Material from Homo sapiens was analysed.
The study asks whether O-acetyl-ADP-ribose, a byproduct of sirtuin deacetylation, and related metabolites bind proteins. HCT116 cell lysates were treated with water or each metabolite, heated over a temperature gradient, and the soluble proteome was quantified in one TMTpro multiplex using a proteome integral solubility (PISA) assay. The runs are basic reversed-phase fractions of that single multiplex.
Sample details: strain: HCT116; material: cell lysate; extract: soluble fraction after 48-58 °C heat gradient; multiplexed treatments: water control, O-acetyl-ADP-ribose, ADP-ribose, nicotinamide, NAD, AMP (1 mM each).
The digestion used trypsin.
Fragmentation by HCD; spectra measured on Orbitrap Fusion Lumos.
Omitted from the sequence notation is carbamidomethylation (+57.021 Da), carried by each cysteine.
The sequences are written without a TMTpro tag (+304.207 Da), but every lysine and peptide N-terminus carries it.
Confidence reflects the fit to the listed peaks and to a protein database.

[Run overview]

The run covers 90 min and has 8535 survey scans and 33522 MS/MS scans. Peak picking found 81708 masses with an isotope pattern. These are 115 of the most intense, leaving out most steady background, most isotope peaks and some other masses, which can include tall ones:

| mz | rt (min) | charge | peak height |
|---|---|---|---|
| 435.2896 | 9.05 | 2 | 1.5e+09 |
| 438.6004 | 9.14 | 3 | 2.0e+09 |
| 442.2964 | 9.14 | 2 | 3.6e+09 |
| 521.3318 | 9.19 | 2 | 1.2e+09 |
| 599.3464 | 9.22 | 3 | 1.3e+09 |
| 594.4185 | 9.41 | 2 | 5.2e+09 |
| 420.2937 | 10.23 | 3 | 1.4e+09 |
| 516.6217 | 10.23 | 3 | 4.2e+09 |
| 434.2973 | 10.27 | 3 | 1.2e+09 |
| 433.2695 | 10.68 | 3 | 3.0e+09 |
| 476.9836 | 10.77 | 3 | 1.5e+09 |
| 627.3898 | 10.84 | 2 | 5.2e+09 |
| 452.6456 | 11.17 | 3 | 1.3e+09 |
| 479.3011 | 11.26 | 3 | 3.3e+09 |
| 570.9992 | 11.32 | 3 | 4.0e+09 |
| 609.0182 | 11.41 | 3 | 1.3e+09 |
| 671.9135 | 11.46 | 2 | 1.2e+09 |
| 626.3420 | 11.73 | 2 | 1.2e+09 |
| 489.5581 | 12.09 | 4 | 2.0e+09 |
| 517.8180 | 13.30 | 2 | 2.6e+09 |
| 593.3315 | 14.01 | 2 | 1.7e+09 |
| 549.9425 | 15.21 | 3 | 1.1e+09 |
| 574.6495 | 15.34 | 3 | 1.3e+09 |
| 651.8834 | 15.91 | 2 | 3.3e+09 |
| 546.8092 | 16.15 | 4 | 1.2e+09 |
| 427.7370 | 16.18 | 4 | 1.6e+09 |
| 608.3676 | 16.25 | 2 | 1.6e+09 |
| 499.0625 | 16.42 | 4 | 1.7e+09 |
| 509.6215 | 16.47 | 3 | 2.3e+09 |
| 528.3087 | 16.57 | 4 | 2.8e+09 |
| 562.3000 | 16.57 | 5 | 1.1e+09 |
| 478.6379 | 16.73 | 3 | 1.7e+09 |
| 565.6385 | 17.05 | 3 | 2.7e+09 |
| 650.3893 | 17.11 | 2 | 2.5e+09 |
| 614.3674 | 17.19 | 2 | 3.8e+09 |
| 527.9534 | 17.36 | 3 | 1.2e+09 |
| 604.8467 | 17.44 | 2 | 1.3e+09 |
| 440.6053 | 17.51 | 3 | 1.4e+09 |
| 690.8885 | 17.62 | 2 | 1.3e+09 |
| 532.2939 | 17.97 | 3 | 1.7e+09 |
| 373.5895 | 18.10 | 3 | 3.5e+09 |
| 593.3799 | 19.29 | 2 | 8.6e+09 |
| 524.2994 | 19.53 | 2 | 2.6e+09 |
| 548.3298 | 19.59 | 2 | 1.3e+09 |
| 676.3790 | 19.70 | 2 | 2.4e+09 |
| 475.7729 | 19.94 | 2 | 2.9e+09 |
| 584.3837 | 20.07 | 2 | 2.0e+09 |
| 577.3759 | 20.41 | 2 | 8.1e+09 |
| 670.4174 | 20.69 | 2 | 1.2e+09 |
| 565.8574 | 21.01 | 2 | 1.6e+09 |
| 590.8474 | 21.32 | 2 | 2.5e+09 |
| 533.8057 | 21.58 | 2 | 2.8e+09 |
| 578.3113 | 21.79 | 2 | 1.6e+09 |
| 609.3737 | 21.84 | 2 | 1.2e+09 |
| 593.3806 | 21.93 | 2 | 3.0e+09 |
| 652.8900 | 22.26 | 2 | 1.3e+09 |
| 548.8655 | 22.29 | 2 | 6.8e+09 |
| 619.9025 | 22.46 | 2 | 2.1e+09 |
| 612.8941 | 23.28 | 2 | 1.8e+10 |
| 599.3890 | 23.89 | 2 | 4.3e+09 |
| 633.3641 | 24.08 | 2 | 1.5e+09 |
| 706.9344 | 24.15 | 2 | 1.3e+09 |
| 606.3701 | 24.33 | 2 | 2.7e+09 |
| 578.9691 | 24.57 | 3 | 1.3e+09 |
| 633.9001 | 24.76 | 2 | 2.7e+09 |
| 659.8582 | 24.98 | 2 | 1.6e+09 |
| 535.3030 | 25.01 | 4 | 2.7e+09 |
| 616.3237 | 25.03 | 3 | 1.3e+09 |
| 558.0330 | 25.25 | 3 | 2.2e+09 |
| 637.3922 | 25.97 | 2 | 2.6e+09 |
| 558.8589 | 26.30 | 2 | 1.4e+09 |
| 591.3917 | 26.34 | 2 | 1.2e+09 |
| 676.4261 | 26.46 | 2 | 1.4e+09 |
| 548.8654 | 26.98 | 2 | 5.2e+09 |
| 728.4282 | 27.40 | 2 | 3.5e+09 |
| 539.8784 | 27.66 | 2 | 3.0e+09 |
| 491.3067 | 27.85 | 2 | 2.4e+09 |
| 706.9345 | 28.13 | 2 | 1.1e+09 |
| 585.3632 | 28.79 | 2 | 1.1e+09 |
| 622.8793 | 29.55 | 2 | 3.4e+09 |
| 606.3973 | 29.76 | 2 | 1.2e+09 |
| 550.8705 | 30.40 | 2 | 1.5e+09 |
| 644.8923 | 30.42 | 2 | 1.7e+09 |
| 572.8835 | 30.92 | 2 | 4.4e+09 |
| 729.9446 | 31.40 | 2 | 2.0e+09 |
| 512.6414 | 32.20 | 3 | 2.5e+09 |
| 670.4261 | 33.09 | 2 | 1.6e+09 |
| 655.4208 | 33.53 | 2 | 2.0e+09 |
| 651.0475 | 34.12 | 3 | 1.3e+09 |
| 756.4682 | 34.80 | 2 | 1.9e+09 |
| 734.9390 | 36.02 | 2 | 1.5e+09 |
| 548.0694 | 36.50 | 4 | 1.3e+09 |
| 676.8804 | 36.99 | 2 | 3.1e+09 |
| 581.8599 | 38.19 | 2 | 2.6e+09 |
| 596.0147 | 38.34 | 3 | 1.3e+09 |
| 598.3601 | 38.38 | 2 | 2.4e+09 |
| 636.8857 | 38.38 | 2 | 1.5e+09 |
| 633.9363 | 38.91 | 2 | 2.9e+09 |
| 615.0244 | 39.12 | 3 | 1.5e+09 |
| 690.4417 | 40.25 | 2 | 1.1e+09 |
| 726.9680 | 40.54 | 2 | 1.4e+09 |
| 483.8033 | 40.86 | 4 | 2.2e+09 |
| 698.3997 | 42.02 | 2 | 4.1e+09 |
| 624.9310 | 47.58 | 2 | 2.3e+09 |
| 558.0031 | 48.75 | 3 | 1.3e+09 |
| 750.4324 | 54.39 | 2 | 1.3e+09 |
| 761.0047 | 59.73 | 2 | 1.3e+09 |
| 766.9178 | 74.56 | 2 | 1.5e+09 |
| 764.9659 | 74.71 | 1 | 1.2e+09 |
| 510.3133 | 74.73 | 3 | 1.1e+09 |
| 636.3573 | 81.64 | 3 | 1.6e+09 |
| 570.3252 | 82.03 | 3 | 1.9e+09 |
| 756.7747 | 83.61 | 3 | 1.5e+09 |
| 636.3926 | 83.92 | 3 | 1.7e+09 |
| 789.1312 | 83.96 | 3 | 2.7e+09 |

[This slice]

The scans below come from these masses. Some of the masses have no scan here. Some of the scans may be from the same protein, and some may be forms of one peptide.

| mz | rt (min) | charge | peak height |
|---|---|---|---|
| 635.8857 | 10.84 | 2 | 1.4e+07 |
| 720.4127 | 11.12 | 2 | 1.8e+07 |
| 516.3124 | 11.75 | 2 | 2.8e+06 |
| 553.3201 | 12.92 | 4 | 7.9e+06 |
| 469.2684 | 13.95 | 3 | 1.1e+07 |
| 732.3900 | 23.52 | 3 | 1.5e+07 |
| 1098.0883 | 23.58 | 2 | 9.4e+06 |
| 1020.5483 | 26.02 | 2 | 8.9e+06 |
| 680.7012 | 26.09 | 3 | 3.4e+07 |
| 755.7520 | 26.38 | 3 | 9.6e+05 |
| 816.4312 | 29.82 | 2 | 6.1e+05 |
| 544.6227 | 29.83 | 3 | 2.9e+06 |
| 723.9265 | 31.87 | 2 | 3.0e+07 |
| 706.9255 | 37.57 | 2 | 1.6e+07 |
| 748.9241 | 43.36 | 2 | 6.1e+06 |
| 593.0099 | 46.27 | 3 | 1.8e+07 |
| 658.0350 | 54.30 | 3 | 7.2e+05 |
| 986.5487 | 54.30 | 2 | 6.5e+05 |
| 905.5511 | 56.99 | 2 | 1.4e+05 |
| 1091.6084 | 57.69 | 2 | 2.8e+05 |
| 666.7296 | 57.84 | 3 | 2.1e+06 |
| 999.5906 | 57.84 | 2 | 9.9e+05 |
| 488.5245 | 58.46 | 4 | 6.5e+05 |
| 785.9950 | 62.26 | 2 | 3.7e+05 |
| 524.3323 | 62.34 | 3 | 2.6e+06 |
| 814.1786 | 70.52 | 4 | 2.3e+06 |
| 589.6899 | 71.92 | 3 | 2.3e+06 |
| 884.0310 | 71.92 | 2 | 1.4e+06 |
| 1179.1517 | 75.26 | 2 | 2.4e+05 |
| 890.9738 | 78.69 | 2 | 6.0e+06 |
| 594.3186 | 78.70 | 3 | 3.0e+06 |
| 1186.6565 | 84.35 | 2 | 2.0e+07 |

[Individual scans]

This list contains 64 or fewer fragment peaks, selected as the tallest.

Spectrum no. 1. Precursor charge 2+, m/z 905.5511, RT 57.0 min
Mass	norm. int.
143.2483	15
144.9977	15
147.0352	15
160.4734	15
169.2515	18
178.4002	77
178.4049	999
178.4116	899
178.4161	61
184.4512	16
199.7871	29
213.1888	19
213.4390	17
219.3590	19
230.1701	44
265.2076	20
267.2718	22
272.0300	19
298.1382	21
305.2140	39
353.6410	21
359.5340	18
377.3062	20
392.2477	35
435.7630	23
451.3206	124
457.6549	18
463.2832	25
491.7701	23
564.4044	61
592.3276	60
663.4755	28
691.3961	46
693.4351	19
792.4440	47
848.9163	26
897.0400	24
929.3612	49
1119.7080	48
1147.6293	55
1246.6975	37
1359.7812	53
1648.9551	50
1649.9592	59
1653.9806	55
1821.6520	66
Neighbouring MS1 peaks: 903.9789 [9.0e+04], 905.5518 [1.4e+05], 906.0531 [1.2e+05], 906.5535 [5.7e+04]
Interpretation: SAEVTIQNVIK
Probability: 99%
Protein: Adhesion G protein-coupled receptor E5 (ADGRE5, P48960)
Interpreted peaks: y1 451.3206; y2 564.4044; y3 663.4755; y7 1119.7080; b1 392.2477; b2 463.2832; b3 592.3276; b4 691.3961; b5 792.4440; b8 1147.6293; b9 1246.6975; b10 1359.7812; parent-NH3^2 897.0400; whole tag 305.2140

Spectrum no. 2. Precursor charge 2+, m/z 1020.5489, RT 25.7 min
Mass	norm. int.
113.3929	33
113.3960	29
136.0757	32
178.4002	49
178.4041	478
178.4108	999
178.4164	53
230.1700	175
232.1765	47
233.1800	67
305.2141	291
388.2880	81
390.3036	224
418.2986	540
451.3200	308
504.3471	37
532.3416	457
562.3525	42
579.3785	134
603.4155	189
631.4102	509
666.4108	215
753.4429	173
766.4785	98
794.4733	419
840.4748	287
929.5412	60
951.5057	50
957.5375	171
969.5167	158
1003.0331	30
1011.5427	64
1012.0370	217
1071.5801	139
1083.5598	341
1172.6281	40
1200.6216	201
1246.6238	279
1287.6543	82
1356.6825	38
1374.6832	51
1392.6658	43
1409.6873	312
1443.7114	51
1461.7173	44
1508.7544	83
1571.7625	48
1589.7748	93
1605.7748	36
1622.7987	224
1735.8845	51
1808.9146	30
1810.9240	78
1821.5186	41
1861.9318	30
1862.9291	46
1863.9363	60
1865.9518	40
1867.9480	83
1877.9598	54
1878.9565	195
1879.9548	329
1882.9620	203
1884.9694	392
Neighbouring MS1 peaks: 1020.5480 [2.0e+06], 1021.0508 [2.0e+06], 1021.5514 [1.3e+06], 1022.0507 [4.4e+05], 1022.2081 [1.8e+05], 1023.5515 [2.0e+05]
Interpretation: INVYYNESSSQK
Probability: 99%
Protein: Tubulin beta-6 chain (TUBB6, Q9BUF5)
Interpreted peaks: y1 451.3200; y2 579.3785; y3 666.4108; y4 753.4429; y5 840.4748; y6 969.5167; y7 1083.5598; y8 1246.6238; y9 1409.6873; y10 1508.7544; y11 1622.7987; b1 418.2986; b2 532.3416; b3 631.4102; b4 794.4733; b5 957.5375; b6 1071.5801; b7 1200.6216; b8 1287.6543; b9 1374.6832; b10 1461.7173; b11 1589.7748; y2-NH3 562.3525; y6-H2O 951.5057; y9-NH3 1392.6658; y11-NH3 1605.7748; b9-H2O 1356.6825; b10-H2O 1443.7114; b11-H2O 1571.7625; a1 390.3036; a2 504.3471; a3 603.4155; a4 766.4785; a5 929.5412; a7 1172.6281; parent-H2O^2 1011.5427; parent-NH3^2 1012.0370; Imm-Y 136.0757; whole tag 305.2141

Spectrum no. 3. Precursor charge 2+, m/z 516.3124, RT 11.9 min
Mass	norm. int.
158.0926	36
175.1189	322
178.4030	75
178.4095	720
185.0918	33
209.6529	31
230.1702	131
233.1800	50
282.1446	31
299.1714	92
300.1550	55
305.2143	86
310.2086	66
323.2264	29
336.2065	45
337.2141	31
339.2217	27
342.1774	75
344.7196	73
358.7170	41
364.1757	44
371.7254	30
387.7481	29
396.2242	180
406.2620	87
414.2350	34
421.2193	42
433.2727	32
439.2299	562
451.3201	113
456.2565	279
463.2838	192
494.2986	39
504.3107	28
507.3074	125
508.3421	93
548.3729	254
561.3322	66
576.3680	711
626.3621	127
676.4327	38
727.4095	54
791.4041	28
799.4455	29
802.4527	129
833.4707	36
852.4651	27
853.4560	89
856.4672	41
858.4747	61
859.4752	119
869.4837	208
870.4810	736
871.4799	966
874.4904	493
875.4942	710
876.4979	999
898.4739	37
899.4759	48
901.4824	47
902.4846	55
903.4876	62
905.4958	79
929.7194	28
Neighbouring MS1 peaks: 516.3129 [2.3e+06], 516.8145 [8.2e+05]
Interpretation: TGLPPSR
Probability: 70%
Alternatives: other - 30%
Protein: Pre-mRNA 3'-end-processing factor FIP1 (FIP1L1, Q6UN15), if the peptide is right
Interpreted peaks: y1 175.1189; y4 456.2565; y6 626.3621; b1 406.2620; b2 463.2838; b3 576.3680; y1-NH3 158.0926; y3-NH3 342.1774; y4-NH3 439.2299; a3 548.3729; parent-H2O^2 507.3074; int(PPS) 282.1446; whole tag 305.2143

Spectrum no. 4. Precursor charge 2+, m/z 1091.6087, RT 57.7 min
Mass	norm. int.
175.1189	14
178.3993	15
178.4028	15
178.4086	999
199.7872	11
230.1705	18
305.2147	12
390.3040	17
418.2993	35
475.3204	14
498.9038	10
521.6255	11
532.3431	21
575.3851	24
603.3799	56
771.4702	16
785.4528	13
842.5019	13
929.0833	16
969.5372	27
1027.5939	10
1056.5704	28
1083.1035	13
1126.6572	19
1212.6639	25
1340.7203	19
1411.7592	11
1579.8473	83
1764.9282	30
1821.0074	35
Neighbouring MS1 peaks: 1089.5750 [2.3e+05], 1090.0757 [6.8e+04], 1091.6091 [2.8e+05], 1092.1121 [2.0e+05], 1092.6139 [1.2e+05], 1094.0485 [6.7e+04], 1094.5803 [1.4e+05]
Interpretation: LGGAPAAQGVSPSPSAILER
Probability: 99%
Protein: SRC kinase signaling inhibitor 1 (SRCIN1, Q9C0H9)
Interpreted peaks: y1 175.1189; y7 785.4528; y9 969.5372; y10 1056.5704; y12 1212.6639; y13 1340.7203; y14 1411.7592; y16 1579.8473; y19 1764.9282; b1 418.2993; b2 475.3204; b3 532.3431; b4 603.3799; b6 771.4702; b7 842.5019; b9 1027.5939; b10 1126.6572; a1 390.3040; a4 575.3851; parent-NH3^2 1083.1035; whole tag 305.2147

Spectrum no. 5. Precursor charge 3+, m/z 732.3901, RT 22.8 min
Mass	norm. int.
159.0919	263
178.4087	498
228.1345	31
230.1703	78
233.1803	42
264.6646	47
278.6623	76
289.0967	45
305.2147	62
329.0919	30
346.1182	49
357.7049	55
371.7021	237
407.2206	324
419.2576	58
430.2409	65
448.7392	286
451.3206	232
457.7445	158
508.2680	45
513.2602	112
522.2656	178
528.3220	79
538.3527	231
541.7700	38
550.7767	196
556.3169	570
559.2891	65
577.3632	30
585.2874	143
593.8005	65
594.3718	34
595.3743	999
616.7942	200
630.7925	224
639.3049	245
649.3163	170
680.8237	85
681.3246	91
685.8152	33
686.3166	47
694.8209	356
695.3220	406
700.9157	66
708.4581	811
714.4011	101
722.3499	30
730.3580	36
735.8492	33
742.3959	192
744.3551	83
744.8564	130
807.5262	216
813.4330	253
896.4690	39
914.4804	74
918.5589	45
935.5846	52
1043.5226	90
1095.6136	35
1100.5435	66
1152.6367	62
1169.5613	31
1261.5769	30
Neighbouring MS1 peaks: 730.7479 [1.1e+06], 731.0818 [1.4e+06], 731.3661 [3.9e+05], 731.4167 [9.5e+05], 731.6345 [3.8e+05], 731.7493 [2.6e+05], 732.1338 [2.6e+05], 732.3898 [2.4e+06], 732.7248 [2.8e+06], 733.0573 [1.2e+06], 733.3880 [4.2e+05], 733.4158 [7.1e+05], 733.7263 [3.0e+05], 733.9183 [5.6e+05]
Interpretation: GGHWATEGCQVLGSK
Probability: 99%
Protein: Adhesion G protein-coupled receptor E5 (ADGRE5, P48960)
Interpreted peaks: y1 451.3206; y2 538.3527; y3 595.3743; y4 708.4581; y5 807.5262; y6 935.5846; y7 1095.6136; y8 1152.6367; b2 419.2576; b3 556.3169; b3^2 278.6623; b4 742.3959; b4^2 371.7021; b5 813.4330; b5^2 407.2206; b6 914.4804; b6^2 457.7445; b7 1043.5226; b7^2 522.2656; b8 1100.5435; b8^2 550.7767; b9^2 630.7925; b10^2 694.8209; b11^2 744.3551; y3-H2O 577.3632; y6-NH3 918.5589; b6-H2O 896.4690; b6-H2O^2 448.7392; b7-H2O^2 513.2602; b8-H2O^2 541.7700; b10-H2O^2 685.8152; b11-NH3^2 735.8492; a3 528.3220; a4 714.4011; int(QV) 228.1345; int(CQ) 289.0967; int(GCQ) 346.1182; Imm-W 159.0919; whole tag 305.2147; b10-H2O^2 M+1 686.3166; b10^2 M+1 695.3220; b11^2 M+1 744.8564

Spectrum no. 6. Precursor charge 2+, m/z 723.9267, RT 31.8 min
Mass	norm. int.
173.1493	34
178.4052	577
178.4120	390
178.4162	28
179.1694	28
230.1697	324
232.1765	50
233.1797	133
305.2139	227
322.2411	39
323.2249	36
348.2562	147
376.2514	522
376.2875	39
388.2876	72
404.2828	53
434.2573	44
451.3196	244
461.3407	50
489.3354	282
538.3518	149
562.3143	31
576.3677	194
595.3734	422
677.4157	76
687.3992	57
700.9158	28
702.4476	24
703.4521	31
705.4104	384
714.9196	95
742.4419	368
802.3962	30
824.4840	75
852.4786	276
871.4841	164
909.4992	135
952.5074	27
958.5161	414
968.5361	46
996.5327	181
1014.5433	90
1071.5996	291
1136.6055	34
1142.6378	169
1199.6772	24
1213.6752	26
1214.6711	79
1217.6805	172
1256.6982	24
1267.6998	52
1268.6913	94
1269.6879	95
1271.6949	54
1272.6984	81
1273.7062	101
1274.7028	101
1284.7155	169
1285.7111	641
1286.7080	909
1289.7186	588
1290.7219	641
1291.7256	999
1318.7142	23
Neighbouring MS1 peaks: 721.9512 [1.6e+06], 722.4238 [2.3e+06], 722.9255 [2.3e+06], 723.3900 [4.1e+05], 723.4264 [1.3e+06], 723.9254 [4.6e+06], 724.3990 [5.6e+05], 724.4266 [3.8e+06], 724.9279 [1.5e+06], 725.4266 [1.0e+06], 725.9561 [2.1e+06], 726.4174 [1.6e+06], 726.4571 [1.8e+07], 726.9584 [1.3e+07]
Interpretation: ALSEFGSK
Probability: 99%
Protein: Cytoskeleton-associated protein 5 (CKAP5, Q14008)
Interpreted peaks: y1 451.3196; y2 538.3518; y3 595.3734; y4 742.4419; y5 871.4841; y6 958.5161; y7 1071.5996; b1 376.2514; b2 489.3354; b3 576.3677; b4 705.4104; b5 852.4786; b6 909.4992; b7 996.5327; b4-H2O 687.3992; a1 348.2562; a2 461.3407; a4 677.4157; a5 824.4840; a7 968.5361; parent-H2O^2 714.9196; whole tag 305.2139

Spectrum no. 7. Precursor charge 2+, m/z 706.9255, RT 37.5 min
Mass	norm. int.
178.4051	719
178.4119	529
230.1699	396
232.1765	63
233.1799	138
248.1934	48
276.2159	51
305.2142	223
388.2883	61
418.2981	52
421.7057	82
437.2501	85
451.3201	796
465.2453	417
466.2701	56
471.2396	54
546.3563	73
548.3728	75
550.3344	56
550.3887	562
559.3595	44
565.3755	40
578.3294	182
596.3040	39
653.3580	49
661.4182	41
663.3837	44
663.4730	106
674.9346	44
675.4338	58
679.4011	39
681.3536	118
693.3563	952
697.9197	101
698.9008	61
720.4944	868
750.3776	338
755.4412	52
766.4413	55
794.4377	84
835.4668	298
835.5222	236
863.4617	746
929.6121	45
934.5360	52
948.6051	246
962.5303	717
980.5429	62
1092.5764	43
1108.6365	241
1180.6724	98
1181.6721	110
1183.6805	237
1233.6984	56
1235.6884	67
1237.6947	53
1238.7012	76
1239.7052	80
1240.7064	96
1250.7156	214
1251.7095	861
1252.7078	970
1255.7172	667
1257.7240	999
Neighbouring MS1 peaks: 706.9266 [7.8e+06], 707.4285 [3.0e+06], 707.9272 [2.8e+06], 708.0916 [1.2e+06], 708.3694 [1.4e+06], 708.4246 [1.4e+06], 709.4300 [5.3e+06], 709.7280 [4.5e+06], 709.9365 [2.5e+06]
Interpretation: CLDGIVK
Probability: 99%
Protein: Formin-binding protein 1 (FNBP1, Q96RU3)
Interpreted peaks: y1 451.3201; y2 550.3887; y3 663.4730; y4 720.4944; y5 835.5222; y6 948.6051; b1 465.2453; b2 578.3294; b3 693.3563; b4 750.3776; b5 863.4617; b6 962.5303; a1 437.2501; a2 550.3344; a5 835.4668; a6 934.5360; parent-H2O^2 697.9197; whole tag 305.2142

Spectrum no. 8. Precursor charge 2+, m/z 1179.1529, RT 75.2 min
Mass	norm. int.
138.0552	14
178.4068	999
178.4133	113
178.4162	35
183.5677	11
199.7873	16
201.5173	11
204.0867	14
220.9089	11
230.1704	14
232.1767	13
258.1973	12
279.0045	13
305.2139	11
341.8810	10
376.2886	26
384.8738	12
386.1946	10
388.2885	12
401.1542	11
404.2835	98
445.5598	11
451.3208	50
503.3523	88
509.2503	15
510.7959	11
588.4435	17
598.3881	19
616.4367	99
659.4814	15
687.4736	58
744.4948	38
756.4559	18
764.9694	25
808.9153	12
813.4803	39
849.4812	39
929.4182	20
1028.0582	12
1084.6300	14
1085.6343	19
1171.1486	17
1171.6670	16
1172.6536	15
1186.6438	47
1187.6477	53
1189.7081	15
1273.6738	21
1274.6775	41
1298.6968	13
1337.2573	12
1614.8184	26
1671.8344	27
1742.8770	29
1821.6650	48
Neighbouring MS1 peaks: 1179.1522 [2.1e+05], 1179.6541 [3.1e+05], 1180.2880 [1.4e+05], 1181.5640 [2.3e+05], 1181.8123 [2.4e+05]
Interpretation: VVIAGPQDSPFEGGTFK
Probability: 99%
Protein: Ubiquitin-conjugating enzyme E2 N (UBE2N, P61088)
Interpreted peaks: y1 451.3208; y2 598.3881; y4 756.4559; y5 813.4803; y8 1186.6438; y9 1273.6738; b1 404.2835; b2 503.3523; b3 616.4367; b4 687.4736; b5 744.4948; b8 1084.6300; b9 1171.6670; a1 376.2886; a3 588.4435; a4 659.4814; whole tag 305.2139; y8 M+1 1187.6477

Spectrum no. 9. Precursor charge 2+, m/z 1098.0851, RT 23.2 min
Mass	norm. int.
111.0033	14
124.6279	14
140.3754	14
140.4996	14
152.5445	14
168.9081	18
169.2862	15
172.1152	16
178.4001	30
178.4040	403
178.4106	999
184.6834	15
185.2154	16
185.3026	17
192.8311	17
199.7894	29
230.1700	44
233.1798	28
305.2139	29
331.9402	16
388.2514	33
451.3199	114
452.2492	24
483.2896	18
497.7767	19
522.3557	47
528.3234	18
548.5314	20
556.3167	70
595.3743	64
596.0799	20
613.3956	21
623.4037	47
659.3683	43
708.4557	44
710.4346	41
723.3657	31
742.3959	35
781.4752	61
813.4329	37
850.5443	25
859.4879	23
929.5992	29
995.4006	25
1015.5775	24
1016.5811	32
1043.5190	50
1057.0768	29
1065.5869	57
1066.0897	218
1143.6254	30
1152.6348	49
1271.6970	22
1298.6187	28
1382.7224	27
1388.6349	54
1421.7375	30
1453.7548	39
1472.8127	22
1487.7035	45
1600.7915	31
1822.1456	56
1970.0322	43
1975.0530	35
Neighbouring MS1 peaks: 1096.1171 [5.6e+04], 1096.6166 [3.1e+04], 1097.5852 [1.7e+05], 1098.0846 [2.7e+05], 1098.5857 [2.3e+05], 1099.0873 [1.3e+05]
Same neutral mass as scan 5, at another charge and at about the same time. The peaks in common include that scan's b3, b4, b5, b7, y1, y3, y4 and y8.
Interpretation: GGHWATEGCQVLGSK
Probability: 99%
Protein: Adhesion G protein-coupled receptor E5 (ADGRE5, P48960)
Interpreted peaks: y1 451.3199; y3 595.3743; y4 708.4557; y8 1152.6348; y10 1382.7224; y11 1453.7548; b3 556.3167; b4 742.3959; b5 813.4329; b7 1043.5190; b10 1388.6349; b11 1487.7035; b12 1600.7915; a3 528.3234; whole tag 305.2139

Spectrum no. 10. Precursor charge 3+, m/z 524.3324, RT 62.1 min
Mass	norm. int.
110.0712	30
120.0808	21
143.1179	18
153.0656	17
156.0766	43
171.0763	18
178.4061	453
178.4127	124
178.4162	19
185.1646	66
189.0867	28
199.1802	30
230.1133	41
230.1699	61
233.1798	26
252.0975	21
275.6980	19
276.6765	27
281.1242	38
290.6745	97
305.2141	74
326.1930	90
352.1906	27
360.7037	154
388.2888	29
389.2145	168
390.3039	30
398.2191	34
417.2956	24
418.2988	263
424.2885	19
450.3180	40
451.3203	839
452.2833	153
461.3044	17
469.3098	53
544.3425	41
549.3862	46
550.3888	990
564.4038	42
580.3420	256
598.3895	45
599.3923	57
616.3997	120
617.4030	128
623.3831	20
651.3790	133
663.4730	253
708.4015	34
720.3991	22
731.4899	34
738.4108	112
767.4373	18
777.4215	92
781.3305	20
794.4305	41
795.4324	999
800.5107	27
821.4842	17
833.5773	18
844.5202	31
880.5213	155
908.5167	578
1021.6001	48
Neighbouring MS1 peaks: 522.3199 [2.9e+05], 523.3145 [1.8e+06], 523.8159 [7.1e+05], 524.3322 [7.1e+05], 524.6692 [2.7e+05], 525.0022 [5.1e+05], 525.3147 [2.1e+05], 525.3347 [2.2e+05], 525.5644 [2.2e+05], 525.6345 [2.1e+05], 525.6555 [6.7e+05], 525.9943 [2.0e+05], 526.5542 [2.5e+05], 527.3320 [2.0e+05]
Interpretation: FQASGLIVK
Probability: 99%
Protein: Activating signal cointegrator 1 complex subunit 1 (ASCC1, Q8N9N2)
Interpreted peaks: y1 451.3203; y2 550.3888; y2^2 275.6980; y3 663.4730; y5 833.5773; y5^2 417.2956; b1 452.2833; b2 580.3420; b3 651.3790; b4 738.4108; b5 795.4324; b6 908.5167; b7 1021.6001; b4-H2O 720.3991; b5-H2O 777.4215; a1 424.2885; a3 623.3831; a5 767.4373; a6 880.5213; Imm-F 120.0808; whole tag 305.2141

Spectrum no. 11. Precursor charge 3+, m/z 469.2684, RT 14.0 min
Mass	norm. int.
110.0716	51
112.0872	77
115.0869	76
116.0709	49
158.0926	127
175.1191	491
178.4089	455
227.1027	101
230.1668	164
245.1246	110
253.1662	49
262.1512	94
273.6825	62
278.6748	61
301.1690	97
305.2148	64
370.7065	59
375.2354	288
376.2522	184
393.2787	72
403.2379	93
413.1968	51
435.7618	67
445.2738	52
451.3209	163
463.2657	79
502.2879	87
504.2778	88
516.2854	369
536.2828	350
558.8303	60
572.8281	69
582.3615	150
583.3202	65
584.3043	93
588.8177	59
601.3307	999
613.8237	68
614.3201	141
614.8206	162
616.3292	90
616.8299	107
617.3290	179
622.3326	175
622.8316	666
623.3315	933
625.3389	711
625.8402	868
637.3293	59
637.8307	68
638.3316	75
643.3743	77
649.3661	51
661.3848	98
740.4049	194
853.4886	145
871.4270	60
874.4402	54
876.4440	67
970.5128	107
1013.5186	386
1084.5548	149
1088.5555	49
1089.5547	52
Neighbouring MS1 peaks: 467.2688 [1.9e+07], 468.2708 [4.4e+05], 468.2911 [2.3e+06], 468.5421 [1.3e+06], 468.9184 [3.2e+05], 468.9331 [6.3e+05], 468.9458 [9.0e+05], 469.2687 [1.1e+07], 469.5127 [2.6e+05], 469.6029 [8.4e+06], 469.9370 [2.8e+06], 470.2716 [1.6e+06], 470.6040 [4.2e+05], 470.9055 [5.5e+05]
Interpretation: ACIRPEISR
Probability: 99%
Protein: Alpha-1,3-mannosyl-glycoprotein 2-beta-N-acetylglucosaminyltransferase (MGAT1, P26572)
Interpreted peaks: y1 175.1191; y2 262.1512; y3 375.2354; y4 504.2778; y5 601.3307; y5^2 301.1690; y7^2 435.7618; b1 376.2522; b2 536.2828; b3 649.3661; b4^2 403.2379; b6^2 516.2854; b7^2 572.8281; y1-NH3 158.0926; y2-NH3 245.1246; y5-H2O 583.3202; y5-NH3 584.3043; y6-NH3 740.4049; y6-NH3^2 370.7065; y7-NH3 853.4886; y8-NH3 1013.5186; parent-H2O^3 463.2657; Imm-R-NH3 112.0872; whole tag 305.2148

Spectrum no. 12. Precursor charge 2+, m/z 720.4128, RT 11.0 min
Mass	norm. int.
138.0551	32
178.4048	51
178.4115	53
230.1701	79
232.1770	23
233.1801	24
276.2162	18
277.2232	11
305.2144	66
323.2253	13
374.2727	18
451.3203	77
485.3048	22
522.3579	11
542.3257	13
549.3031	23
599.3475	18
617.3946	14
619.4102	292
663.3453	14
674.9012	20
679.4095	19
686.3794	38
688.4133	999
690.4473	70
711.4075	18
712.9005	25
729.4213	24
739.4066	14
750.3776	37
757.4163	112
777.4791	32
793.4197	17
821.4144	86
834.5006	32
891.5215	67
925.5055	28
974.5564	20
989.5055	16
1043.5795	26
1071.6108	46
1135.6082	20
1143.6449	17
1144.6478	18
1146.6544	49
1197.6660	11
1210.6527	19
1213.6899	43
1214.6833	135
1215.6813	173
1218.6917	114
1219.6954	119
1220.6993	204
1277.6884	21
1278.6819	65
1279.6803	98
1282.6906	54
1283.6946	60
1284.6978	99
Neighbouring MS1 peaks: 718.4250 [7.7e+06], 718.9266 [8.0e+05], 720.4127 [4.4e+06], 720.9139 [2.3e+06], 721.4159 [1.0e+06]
Interpretation: PM(ox)GGSAPAK
Probability: 98%
Protein: Cytoskeleton-associated protein 5 (CKAP5, Q14008)
Interpreted peaks: y1 451.3203; y2 522.3579; y3 619.4102; y4 690.4473; y5 777.4791; y6 834.5006; y7 891.5215; b2 549.3031; b4 663.3453; b5 750.3776; b6 821.4144; b8 989.5055; y8-CH4SO 974.5564; b2-CH4SO 485.3048; b3-CH4SO 542.3257; b4-CH4SO 599.3475; b5-CH4SO 686.3794; b6-CH4SO 757.4163; b8-CH4SO 925.5055; a1 374.2727; a6 793.4197; parent-CH4SO^2 688.4133; parent-H2O^2 711.4075; whole tag 305.2144

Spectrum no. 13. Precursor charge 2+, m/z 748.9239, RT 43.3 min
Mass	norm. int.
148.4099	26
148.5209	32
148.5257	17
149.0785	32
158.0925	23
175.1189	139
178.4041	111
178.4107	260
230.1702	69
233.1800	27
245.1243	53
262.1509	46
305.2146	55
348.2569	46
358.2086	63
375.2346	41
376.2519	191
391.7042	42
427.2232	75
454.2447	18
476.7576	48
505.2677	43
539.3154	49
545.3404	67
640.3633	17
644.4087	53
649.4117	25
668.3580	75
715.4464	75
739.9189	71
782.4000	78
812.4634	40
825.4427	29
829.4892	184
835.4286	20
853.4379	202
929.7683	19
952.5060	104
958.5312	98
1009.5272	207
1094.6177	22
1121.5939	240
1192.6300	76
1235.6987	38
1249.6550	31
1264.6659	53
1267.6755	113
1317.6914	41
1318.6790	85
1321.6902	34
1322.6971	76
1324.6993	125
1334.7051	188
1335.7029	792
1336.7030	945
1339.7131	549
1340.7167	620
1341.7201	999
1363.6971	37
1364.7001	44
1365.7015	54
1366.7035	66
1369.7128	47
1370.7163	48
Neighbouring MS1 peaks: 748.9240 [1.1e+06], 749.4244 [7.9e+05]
Interpretation: AYENAVGILSR
Probability: 99%
Protein: Golgin subfamily A member 3 (GOLGA3, Q08378)
Interpreted peaks: y1 175.1189; y2 262.1509; y3 375.2346; y5 545.3404; y6 644.4087; y7 715.4464; y8 829.4892; y9 958.5312; y10 1121.5939; b1 376.2519; b2 539.3154; b3 668.3580; b4 782.4000; b5 853.4379; b6 952.5060; b7 1009.5272; b9 1235.6987; y1-NH3 158.0925; y2-NH3 245.1243; y3-NH3 358.2086; y8-NH3 812.4634; b5-H2O 835.4286; a1 348.2569; a3 640.3633; a5 825.4427; parent-H2O^2 739.9189; whole tag 305.2146

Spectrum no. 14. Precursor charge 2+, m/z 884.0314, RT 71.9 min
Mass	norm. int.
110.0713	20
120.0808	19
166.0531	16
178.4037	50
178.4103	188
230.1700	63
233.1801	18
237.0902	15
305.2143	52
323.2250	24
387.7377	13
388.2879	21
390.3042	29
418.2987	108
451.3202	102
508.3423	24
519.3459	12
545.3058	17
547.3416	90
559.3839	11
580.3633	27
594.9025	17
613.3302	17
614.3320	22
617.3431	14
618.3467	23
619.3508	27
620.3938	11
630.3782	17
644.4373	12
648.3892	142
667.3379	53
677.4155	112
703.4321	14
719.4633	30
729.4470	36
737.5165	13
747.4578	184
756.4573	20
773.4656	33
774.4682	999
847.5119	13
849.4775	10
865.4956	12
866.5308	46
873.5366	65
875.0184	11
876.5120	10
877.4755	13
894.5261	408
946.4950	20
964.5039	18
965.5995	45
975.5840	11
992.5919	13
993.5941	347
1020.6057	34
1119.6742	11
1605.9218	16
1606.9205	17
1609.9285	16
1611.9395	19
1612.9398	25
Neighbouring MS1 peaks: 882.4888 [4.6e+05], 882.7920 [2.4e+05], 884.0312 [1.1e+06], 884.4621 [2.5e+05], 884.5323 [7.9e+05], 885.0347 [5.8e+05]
Interpretation: LETVFVPPEK
Probability: 99%
Protein: Uveal autoantigen with coiled-coil domains and ankyrin repeats (UACA, Q9BZF9)
Interpreted peaks: y1 451.3202; y2 580.3633; y3 677.4155; y4 774.4682; y5 873.5366; y6 1020.6057; y7 1119.6742; b1 418.2987; b2 547.3416; b3 648.3892; b4 747.4578; b5 894.5261; b6 993.5941; y4-H2O 756.4573; b3-H2O 630.3782; b4-H2O 729.4470; b5-H2O 876.5120; b6-H2O 975.5840; a1 390.3042; a2 519.3459; a3 620.3938; a4 719.4633; a5 866.5308; a6 965.5995; parent-H2O^2 875.0184; Imm-F 120.0808; whole tag 305.2143

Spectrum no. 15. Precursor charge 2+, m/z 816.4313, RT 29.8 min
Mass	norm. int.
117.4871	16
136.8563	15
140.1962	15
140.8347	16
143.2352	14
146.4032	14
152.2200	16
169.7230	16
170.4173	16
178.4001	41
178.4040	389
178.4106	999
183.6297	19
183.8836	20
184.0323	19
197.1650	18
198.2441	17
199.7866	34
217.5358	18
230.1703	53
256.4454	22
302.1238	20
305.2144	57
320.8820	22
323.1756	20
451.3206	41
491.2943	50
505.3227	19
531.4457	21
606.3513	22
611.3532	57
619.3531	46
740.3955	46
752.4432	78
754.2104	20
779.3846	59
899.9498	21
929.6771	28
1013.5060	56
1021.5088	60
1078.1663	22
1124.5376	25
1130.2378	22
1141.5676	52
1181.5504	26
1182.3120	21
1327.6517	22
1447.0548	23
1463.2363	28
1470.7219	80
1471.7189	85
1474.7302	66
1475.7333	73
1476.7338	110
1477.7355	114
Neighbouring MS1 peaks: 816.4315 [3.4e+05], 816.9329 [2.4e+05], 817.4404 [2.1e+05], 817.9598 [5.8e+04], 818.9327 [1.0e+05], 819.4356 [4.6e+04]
Interpretation: WQCIECK
Probability: 99%
Protein: Zinc finger protein ubi-d4 (DPF2, Q92785) (or a close relative)
Interpreted peaks: y1 451.3206; y2 611.3532; y3 740.3955; y5 1013.5060; y6 1141.5676; b1 491.2943; b2 619.3531; b3 779.3846; b5 1021.5088; b6 1181.5504; y6-NH3 1124.5376; whole tag 305.2144

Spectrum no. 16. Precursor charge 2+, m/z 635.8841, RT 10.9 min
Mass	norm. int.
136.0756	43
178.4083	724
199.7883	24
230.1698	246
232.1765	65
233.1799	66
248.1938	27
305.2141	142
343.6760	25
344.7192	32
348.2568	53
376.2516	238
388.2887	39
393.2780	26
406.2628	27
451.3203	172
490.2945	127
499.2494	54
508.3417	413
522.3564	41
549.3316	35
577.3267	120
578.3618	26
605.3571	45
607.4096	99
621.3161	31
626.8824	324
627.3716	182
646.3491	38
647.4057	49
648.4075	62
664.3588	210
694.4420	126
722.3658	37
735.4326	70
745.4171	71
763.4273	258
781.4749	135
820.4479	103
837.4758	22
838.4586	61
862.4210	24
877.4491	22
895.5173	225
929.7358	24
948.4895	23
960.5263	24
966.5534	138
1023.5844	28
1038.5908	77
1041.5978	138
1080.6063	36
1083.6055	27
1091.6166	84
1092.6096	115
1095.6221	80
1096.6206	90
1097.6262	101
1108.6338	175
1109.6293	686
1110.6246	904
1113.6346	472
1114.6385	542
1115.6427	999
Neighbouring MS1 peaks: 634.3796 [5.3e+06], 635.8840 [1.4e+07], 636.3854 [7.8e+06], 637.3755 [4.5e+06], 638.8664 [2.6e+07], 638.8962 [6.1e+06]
Interpretation: ANSSVGK
Probability: 99%
Protein: Pre-mRNA 3'-end-processing factor FIP1 (FIP1L1, Q6UN15)
Interpreted peaks: y1 451.3203; y2 508.3417; y3 607.4096; y4 694.4420; y5 781.4749; y6 895.5173; b1 376.2516; b2 490.2945; b3 577.3267; b4 664.3588; b5 763.4273; b6 820.4479; b4-H2O 646.3491; b5-H2O 745.4171; a1 348.2568; a3 549.3316; a5 735.4326; parent-H2O^2 626.8824; parent-NH3^2 627.3716; whole tag 305.2141

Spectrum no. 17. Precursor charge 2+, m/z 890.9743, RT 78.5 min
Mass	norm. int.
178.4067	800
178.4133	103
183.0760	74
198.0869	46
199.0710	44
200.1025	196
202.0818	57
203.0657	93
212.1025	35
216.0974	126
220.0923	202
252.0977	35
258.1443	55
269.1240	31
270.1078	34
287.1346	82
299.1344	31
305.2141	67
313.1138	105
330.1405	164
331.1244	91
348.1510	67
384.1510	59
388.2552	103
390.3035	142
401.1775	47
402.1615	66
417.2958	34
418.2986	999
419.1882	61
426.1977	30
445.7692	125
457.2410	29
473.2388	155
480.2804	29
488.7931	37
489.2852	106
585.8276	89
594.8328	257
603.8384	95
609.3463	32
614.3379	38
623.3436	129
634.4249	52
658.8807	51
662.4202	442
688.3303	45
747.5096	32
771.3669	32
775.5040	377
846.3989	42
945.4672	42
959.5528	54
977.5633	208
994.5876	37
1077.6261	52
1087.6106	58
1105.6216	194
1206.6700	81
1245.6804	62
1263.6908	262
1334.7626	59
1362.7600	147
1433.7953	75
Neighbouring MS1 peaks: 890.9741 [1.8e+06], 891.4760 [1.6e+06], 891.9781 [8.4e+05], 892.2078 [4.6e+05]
Interpretation: LPFLDSQTGVAQSN
Probability: 99%
Protein: Zinc finger protein ubi-d4 (DPF2, Q92785)
Interpreted peaks: y2 220.0923; y3 348.1510; y4 419.1882; b1 418.2986; b3 662.4202; b4 775.5040; b6 977.5633; b7 1105.6216; b8 1206.6700; b9 1263.6908; b10 1362.7600; b11 1433.7953; y2-H2O 202.0818; y2-NH3 203.0657; y3-H2O 330.1405; y3-NH3 331.1244; y4-H2O 401.1775; y4-NH3 402.1615; b6-H2O 959.5528; b7-H2O 1087.6106; b9-H2O 1245.6804; a1 390.3035; a3 634.4249; a4 747.5096; a7 1077.6261; a10 1334.7626; int(SQ-H2O) 198.0869; int(AQ) 200.1025; int(SQ) 216.0974; int(TGV) 258.1443; int(QTG-H2O) 269.1240; int(QTG) 287.1346; int(PFLD) 473.2388; int(PFLDSQ) 688.3303; whole tag 305.2141

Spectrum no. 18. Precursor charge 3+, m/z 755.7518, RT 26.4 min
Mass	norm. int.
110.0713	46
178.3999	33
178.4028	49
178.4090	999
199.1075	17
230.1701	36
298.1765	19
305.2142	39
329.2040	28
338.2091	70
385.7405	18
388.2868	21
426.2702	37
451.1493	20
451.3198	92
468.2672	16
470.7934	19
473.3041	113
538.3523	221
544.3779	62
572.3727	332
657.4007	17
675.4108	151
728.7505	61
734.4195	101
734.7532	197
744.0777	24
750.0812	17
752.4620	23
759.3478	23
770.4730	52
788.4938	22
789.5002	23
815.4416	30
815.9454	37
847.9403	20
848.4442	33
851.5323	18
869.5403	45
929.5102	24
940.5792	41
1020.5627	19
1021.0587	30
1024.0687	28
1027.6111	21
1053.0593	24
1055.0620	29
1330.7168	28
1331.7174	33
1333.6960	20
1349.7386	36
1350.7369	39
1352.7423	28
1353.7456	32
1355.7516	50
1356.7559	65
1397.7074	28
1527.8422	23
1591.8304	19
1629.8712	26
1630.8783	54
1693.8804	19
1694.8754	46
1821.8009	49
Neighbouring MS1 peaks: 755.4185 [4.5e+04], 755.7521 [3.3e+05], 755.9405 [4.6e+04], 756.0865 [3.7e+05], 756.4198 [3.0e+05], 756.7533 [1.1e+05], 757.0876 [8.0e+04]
Interpretation: PAVPTVASSTDM(ox)LHSK
Probability: 99%
Protein: Cytoskeleton-associated protein 5 (CKAP5, Q14008)
Interpreted peaks: y1 451.3198; y2 538.3523; y3 675.4108; y3^2 338.2091; y4 788.4938; y5^2 468.2672; y13 1693.8804; b2 473.3041; b3 572.3727; b5 770.4730; b6 869.5403; b7 940.5792; b8 1027.6111; b11 1330.7168; y3-H2O 657.4007; y3-H2O^2 329.2040; y13-CH4SO 1629.8712; b5-H2O 752.4620; b6-H2O 851.5323; a3 544.3779; parent-CH4SO^3 734.4195; parent-NH3^3 750.0812; int(VPT) 298.1765; int(STDM(ox)) 451.1493; Imm-H 110.0713; whole tag 305.2142; parent-CH4SO^3 M+1 734.7532; b11 M+1 1331.7174

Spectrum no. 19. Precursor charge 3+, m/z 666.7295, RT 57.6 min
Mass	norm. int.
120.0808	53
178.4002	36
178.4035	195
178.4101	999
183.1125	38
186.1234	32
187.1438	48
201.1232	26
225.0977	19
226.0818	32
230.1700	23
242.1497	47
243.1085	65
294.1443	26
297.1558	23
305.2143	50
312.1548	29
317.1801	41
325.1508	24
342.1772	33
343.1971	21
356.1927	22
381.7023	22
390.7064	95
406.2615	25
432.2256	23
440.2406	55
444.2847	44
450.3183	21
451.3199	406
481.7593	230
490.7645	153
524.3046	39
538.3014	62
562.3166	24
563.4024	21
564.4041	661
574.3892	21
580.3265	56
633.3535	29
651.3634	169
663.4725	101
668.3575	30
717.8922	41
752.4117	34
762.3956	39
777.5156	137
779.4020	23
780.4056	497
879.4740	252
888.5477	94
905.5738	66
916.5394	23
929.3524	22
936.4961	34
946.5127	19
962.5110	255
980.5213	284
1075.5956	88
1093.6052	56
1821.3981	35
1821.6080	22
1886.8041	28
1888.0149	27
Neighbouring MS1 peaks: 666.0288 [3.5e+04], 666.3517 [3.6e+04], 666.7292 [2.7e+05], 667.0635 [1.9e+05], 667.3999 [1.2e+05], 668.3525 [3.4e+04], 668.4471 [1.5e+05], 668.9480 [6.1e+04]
Compared with scan 1, the neutral mass is about 188.08 Da heavier. The peaks in common include that scan's y1, y2 and y3. Shifted by that mass: that scan's b1 to 580.3265 (b3 here), b2 to 651.3634 (b4 here), b3 to 780.4056 (b5 here), b4 to 879.4740 (b6 here), b5 to 980.5213 (b7 here).
Interpretation: TSSAEVTIQNVIK
Probability: 99%
Protein: Adhesion G protein-coupled receptor E5 (ADGRE5, P48960)
Interpreted peaks: y1 451.3199; y2 564.4041; y3 663.4725; y4 777.5156; y5 905.5738; b1 406.2615; b3 580.3265; b4 651.3634; b5 780.4056; b6 879.4740; b7 980.5213; b8 1093.6052; y5-NH3 888.5477; b3-H2O 562.3166; b4-H2O 633.3535; b5-H2O 762.3956; b7-H2O 962.5110; b8-H2O 1075.5956; a5 752.4117; int(VT-H2O) 183.1125; int(VT) 201.1232; int(IQ) 242.1497; int(QN) 243.1085; int(QNV) 342.1772; int(TIQ) 343.1971; int(IQN) 356.1927; whole tag 305.2143

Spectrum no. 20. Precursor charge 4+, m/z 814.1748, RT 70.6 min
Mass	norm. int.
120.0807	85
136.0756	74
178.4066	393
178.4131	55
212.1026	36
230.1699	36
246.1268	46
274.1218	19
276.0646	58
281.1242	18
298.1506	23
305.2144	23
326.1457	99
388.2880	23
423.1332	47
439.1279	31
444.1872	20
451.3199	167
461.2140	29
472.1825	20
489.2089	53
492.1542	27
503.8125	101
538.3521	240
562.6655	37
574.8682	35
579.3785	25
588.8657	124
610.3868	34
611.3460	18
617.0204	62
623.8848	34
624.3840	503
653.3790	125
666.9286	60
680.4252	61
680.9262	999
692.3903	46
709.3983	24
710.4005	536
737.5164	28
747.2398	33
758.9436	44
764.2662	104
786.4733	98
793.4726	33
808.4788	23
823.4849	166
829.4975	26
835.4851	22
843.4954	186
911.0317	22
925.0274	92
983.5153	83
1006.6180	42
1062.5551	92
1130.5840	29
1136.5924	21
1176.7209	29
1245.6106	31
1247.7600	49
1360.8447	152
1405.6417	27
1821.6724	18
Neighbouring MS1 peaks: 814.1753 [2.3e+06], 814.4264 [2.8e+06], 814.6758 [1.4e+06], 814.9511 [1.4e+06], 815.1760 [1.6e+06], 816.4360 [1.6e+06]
Interpretation: KGPDGLALPNNYCDFCLGDSK
Probability: 99%
Protein: Zinc finger protein ubi-d4 (DPF2, Q92785)
Interpreted peaks: y1 451.3199; y2 538.3521; y3 653.3790; y4 710.4005; y5 823.4849; y6 983.5153; y7 1130.5840; y8 1245.6106; y9 1405.6417; b1 737.5164; b4 1006.6180; b4^2 503.8125; b6 1176.7209; b6^2 588.8657; b7 1247.7600; b7^2 624.3840; b8 1360.8447; b8^2 680.9262; b10^2 786.4733; b11^2 843.4954; b12^2 925.0274; b14^2 1062.5551; y4-H2O 692.3903; int(PN) 212.1026; int(CL-CO) 246.1268; int(CL) 274.1218; int(CD) 276.0646; int(PNN) 326.1457; int(CDF) 423.1332; int(YCD) 439.1279; int(PNNY) 489.2089; int(PNNYCD) 764.2662; Imm-F 120.0807; Imm-Y 136.0756; whole tag 305.2144

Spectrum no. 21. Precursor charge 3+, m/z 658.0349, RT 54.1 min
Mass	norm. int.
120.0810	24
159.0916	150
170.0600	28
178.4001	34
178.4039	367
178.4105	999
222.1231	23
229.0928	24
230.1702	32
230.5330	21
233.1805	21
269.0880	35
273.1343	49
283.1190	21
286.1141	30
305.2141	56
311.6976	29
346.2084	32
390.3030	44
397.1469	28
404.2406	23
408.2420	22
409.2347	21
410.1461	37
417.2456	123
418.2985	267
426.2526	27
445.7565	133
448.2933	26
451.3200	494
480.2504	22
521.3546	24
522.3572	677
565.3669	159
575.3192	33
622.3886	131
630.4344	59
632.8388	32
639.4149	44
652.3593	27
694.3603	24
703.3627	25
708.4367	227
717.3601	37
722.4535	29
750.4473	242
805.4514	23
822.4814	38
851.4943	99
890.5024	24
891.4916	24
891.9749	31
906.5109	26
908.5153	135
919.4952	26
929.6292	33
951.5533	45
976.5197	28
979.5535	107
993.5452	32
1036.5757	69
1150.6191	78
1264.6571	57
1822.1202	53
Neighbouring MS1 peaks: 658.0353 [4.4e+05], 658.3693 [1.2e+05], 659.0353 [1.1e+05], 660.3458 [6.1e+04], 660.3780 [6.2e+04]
Interpretation: IFGQTGAGNNWAK
Probability: 99%
Protein: Tubulin beta-6 chain (TUBB6, Q9BUF5)
Interpreted peaks: y1 451.3200; y2 522.3572; y3 708.4367; y4 822.4814; y6 993.5452; b1 418.2985; b2 565.3669; b3 622.3886; b4 750.4473; b5 851.4943; b6 908.5153; b7 979.5535; b8 1036.5757; b9 1150.6191; b10 1264.6571; y3-NH3^2 346.2084; y4-NH3 805.4514; y5-NH3 919.4952; y6-NH3 976.5197; b6-H2O 890.5024; b6-NH3 891.4916; a1 390.3030; a4 722.4535; a7 951.5533; parent-NH3^3 652.3593; int(NN) 229.0928; int(GNN) 286.1141; Imm-F 120.0810; Imm-W 159.0916; whole tag 305.2141

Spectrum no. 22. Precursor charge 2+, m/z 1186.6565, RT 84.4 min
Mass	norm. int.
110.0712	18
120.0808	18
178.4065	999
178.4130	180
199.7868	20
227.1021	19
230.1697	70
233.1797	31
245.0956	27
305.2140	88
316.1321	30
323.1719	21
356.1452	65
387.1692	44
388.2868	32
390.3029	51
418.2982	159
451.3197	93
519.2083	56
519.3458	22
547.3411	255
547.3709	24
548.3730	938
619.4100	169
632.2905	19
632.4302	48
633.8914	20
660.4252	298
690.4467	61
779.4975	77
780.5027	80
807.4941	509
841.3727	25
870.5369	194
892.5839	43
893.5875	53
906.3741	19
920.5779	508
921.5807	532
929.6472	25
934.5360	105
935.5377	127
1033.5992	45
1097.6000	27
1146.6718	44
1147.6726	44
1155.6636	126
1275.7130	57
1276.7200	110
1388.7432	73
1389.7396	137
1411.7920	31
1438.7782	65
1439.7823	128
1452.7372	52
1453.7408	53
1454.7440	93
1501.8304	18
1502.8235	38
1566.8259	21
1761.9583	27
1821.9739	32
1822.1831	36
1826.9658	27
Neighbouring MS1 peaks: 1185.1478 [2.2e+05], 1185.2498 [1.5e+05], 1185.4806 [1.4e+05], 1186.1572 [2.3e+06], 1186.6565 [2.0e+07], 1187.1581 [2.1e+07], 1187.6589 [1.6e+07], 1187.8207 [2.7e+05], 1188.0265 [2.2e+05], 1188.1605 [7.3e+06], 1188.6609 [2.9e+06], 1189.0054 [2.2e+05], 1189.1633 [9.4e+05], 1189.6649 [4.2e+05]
Interpretation: LELFLPEEYPM(ox)AAPK
Probability: 99%
Protein: Ubiquitin-conjugating enzyme E2 N (UBE2N, P61088)
Interpreted peaks: y1 451.3197; y2 548.3730; y3 619.4100; y4 690.4467; y6 934.5360; y7 1097.6000; y10 1452.7372; b1 418.2982; b2 547.3411; b3 660.4252; b4 807.4941; b5 920.5779; b7 1146.6718; b8 1275.7130; b9 1438.7782; y6-CH4SO 870.5369; y7-CH4SO 1033.5992; y10-CH4SO 1388.7432; y11-CH4SO 1501.8304; a1 390.3029; a2 519.3458; a3 632.4302; a4 779.4975; a5 892.5839; int(PE) 227.1021; int(PM(ox)) 245.0956; int(PM(ox)A) 316.1321; int(PEE) 356.1452; int(PM(ox)AA) 387.1692; int(PEEY) 519.2083; Imm-F 120.0808; whole tag 305.2140; b5 M+1 921.5807; b7 M+1 1147.6726; y10 M+1 1453.7408

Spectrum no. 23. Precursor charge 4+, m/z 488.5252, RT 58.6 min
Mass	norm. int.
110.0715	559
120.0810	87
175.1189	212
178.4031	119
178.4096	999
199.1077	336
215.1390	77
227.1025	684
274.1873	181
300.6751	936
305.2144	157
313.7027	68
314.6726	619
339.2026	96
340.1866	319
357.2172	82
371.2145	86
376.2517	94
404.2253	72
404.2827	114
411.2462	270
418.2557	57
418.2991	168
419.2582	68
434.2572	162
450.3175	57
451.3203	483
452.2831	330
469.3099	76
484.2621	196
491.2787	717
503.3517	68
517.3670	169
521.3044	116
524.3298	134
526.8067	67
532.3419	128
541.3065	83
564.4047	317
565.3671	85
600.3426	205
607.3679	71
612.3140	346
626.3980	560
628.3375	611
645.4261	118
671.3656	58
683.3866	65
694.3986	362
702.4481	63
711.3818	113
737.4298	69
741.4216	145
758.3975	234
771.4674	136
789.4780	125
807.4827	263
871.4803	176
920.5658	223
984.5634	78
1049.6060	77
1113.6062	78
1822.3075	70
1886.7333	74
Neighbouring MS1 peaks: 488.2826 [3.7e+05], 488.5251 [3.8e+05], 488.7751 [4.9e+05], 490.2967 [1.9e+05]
Interpretation: EGHLPEILSM(ox)IHVR
Probability: 99%
Protein: Cystine/glutamate transporter (SLC7A11, Q9UPY5)
Interpreted peaks: y1 175.1189; y2 274.1873; y3 411.2462; y4 524.3298; y5 671.3656; y6 758.3975; y7 871.4803; y8 984.5634; y9 1113.6062; y10^3 404.2253; b1 434.2572; b2 491.2787; b3 628.3375; b3^2 314.6726; b4 741.4216; b4^2 371.2145; b6^2 484.2621; y5-CH4SO 607.3679; y6-CH4SO 694.3986; y7-CH4SO 807.4827; y8-CH4SO 920.5658; y9-CH4SO 1049.6060; a3 600.3426; int(LPE) 340.1866; Imm-H 110.0715; whole tag 305.2144

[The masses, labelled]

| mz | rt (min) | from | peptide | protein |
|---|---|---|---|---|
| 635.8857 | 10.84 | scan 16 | ANSSVGK | FIP1L1 |
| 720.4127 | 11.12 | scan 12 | PM(ox)GGSAPAK | CKAP5 |
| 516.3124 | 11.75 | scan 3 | TGLPPSR (uncertain) | FIP1L1, if the peptide is right |
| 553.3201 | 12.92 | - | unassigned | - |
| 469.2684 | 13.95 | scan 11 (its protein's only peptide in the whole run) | ACIRPEISR | MGAT1 (rests on one peptide) |
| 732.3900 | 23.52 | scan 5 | GGHWATEGCQVLGSK | ADGRE5 |
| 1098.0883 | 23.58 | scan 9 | GGHWATEGCQVLGSK | ADGRE5 |
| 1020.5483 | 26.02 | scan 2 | INVYYNESSSQK | TUBB6 |
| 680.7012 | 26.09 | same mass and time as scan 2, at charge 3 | INVYYNESSSQK | TUBB6 |
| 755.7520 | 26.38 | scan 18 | PAVPTVASSTDM(ox)LHSK | CKAP5 |
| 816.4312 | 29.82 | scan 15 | WQCIECK | DPF2 (or a close relative) |
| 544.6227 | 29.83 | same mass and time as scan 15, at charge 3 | WQCIECK | DPF2 (or a close relative) |
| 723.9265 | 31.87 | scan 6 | ALSEFGSK | CKAP5 |
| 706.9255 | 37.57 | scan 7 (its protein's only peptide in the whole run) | CLDGIVK | FNBP1 (rests on one peptide) |
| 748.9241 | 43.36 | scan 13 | AYENAVGILSR | GOLGA3 |
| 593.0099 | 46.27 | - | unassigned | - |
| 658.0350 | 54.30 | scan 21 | IFGQTGAGNNWAK | TUBB6 |
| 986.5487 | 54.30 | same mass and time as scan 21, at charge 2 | IFGQTGAGNNWAK | TUBB6 |
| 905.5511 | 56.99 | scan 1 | SAEVTIQNVIK | ADGRE5 |
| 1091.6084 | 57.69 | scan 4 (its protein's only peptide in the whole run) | LGGAPAAQGVSPSPSAILER | SRCIN1 (rests on one peptide) |
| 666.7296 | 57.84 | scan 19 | TSSAEVTIQNVIK | ADGRE5 |
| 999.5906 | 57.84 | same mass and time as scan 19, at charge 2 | TSSAEVTIQNVIK | ADGRE5 |
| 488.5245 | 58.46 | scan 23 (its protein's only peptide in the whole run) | EGHLPEILSM(ox)IHVR | SLC7A11 (rests on one peptide) |
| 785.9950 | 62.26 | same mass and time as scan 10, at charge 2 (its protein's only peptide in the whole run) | FQASGLIVK | ASCC1 (rests on one peptide) |
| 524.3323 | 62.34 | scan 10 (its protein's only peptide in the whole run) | FQASGLIVK | ASCC1 (rests on one peptide) |
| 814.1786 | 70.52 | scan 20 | KGPDGLALPNNYCDFCLGDSK | DPF2 |
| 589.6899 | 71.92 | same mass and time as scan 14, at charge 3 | LETVFVPPEK | UACA |
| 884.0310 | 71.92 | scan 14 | LETVFVPPEK | UACA |
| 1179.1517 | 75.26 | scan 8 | VVIAGPQDSPFEGGTFK | UBE2N |
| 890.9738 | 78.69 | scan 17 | LPFLDSQTGVAQSN | DPF2 |
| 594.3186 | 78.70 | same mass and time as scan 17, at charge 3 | LPFLDSQTGVAQSN | DPF2 |
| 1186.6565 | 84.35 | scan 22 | LELFLPEEYPM(ox)AAPK | UBE2N |

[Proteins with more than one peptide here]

- Scans 1, 5, 9 and 19: 3 peptides of Adhesion G protein-coupled receptor E5 (ADGRE5, P48960). These scans cover residues 291-303 and 505-519 of its 835 residues.
- Scans 2 and 21: 2 peptides of Tubulin beta-6 chain (TUBB6, Q9BUF5). These scans cover residues 47-58 and 91-103 of its 446 residues.
- Scans 6, 12 and 18: 3 peptides of Cytoskeleton-associated protein 5 (CKAP5, Q14008). These scans cover residues 151-158, 1094-1102 and 1966-1981 of its 2032 residues.
- Scans 8 and 22: 2 peptides of Ubiquitin-conjugating enzyme E2 N (UBE2N, P61088). These scans cover residues 37-68 of its 152 residues.
- Scans 15, 17 and 20: 3 peptides of Zinc finger protein ubi-d4 (DPF2, Q92785). These scans cover residues 39-52, 261-281 and 322-328 of its 391 residues. 1 of the peptides could also come from a close relative.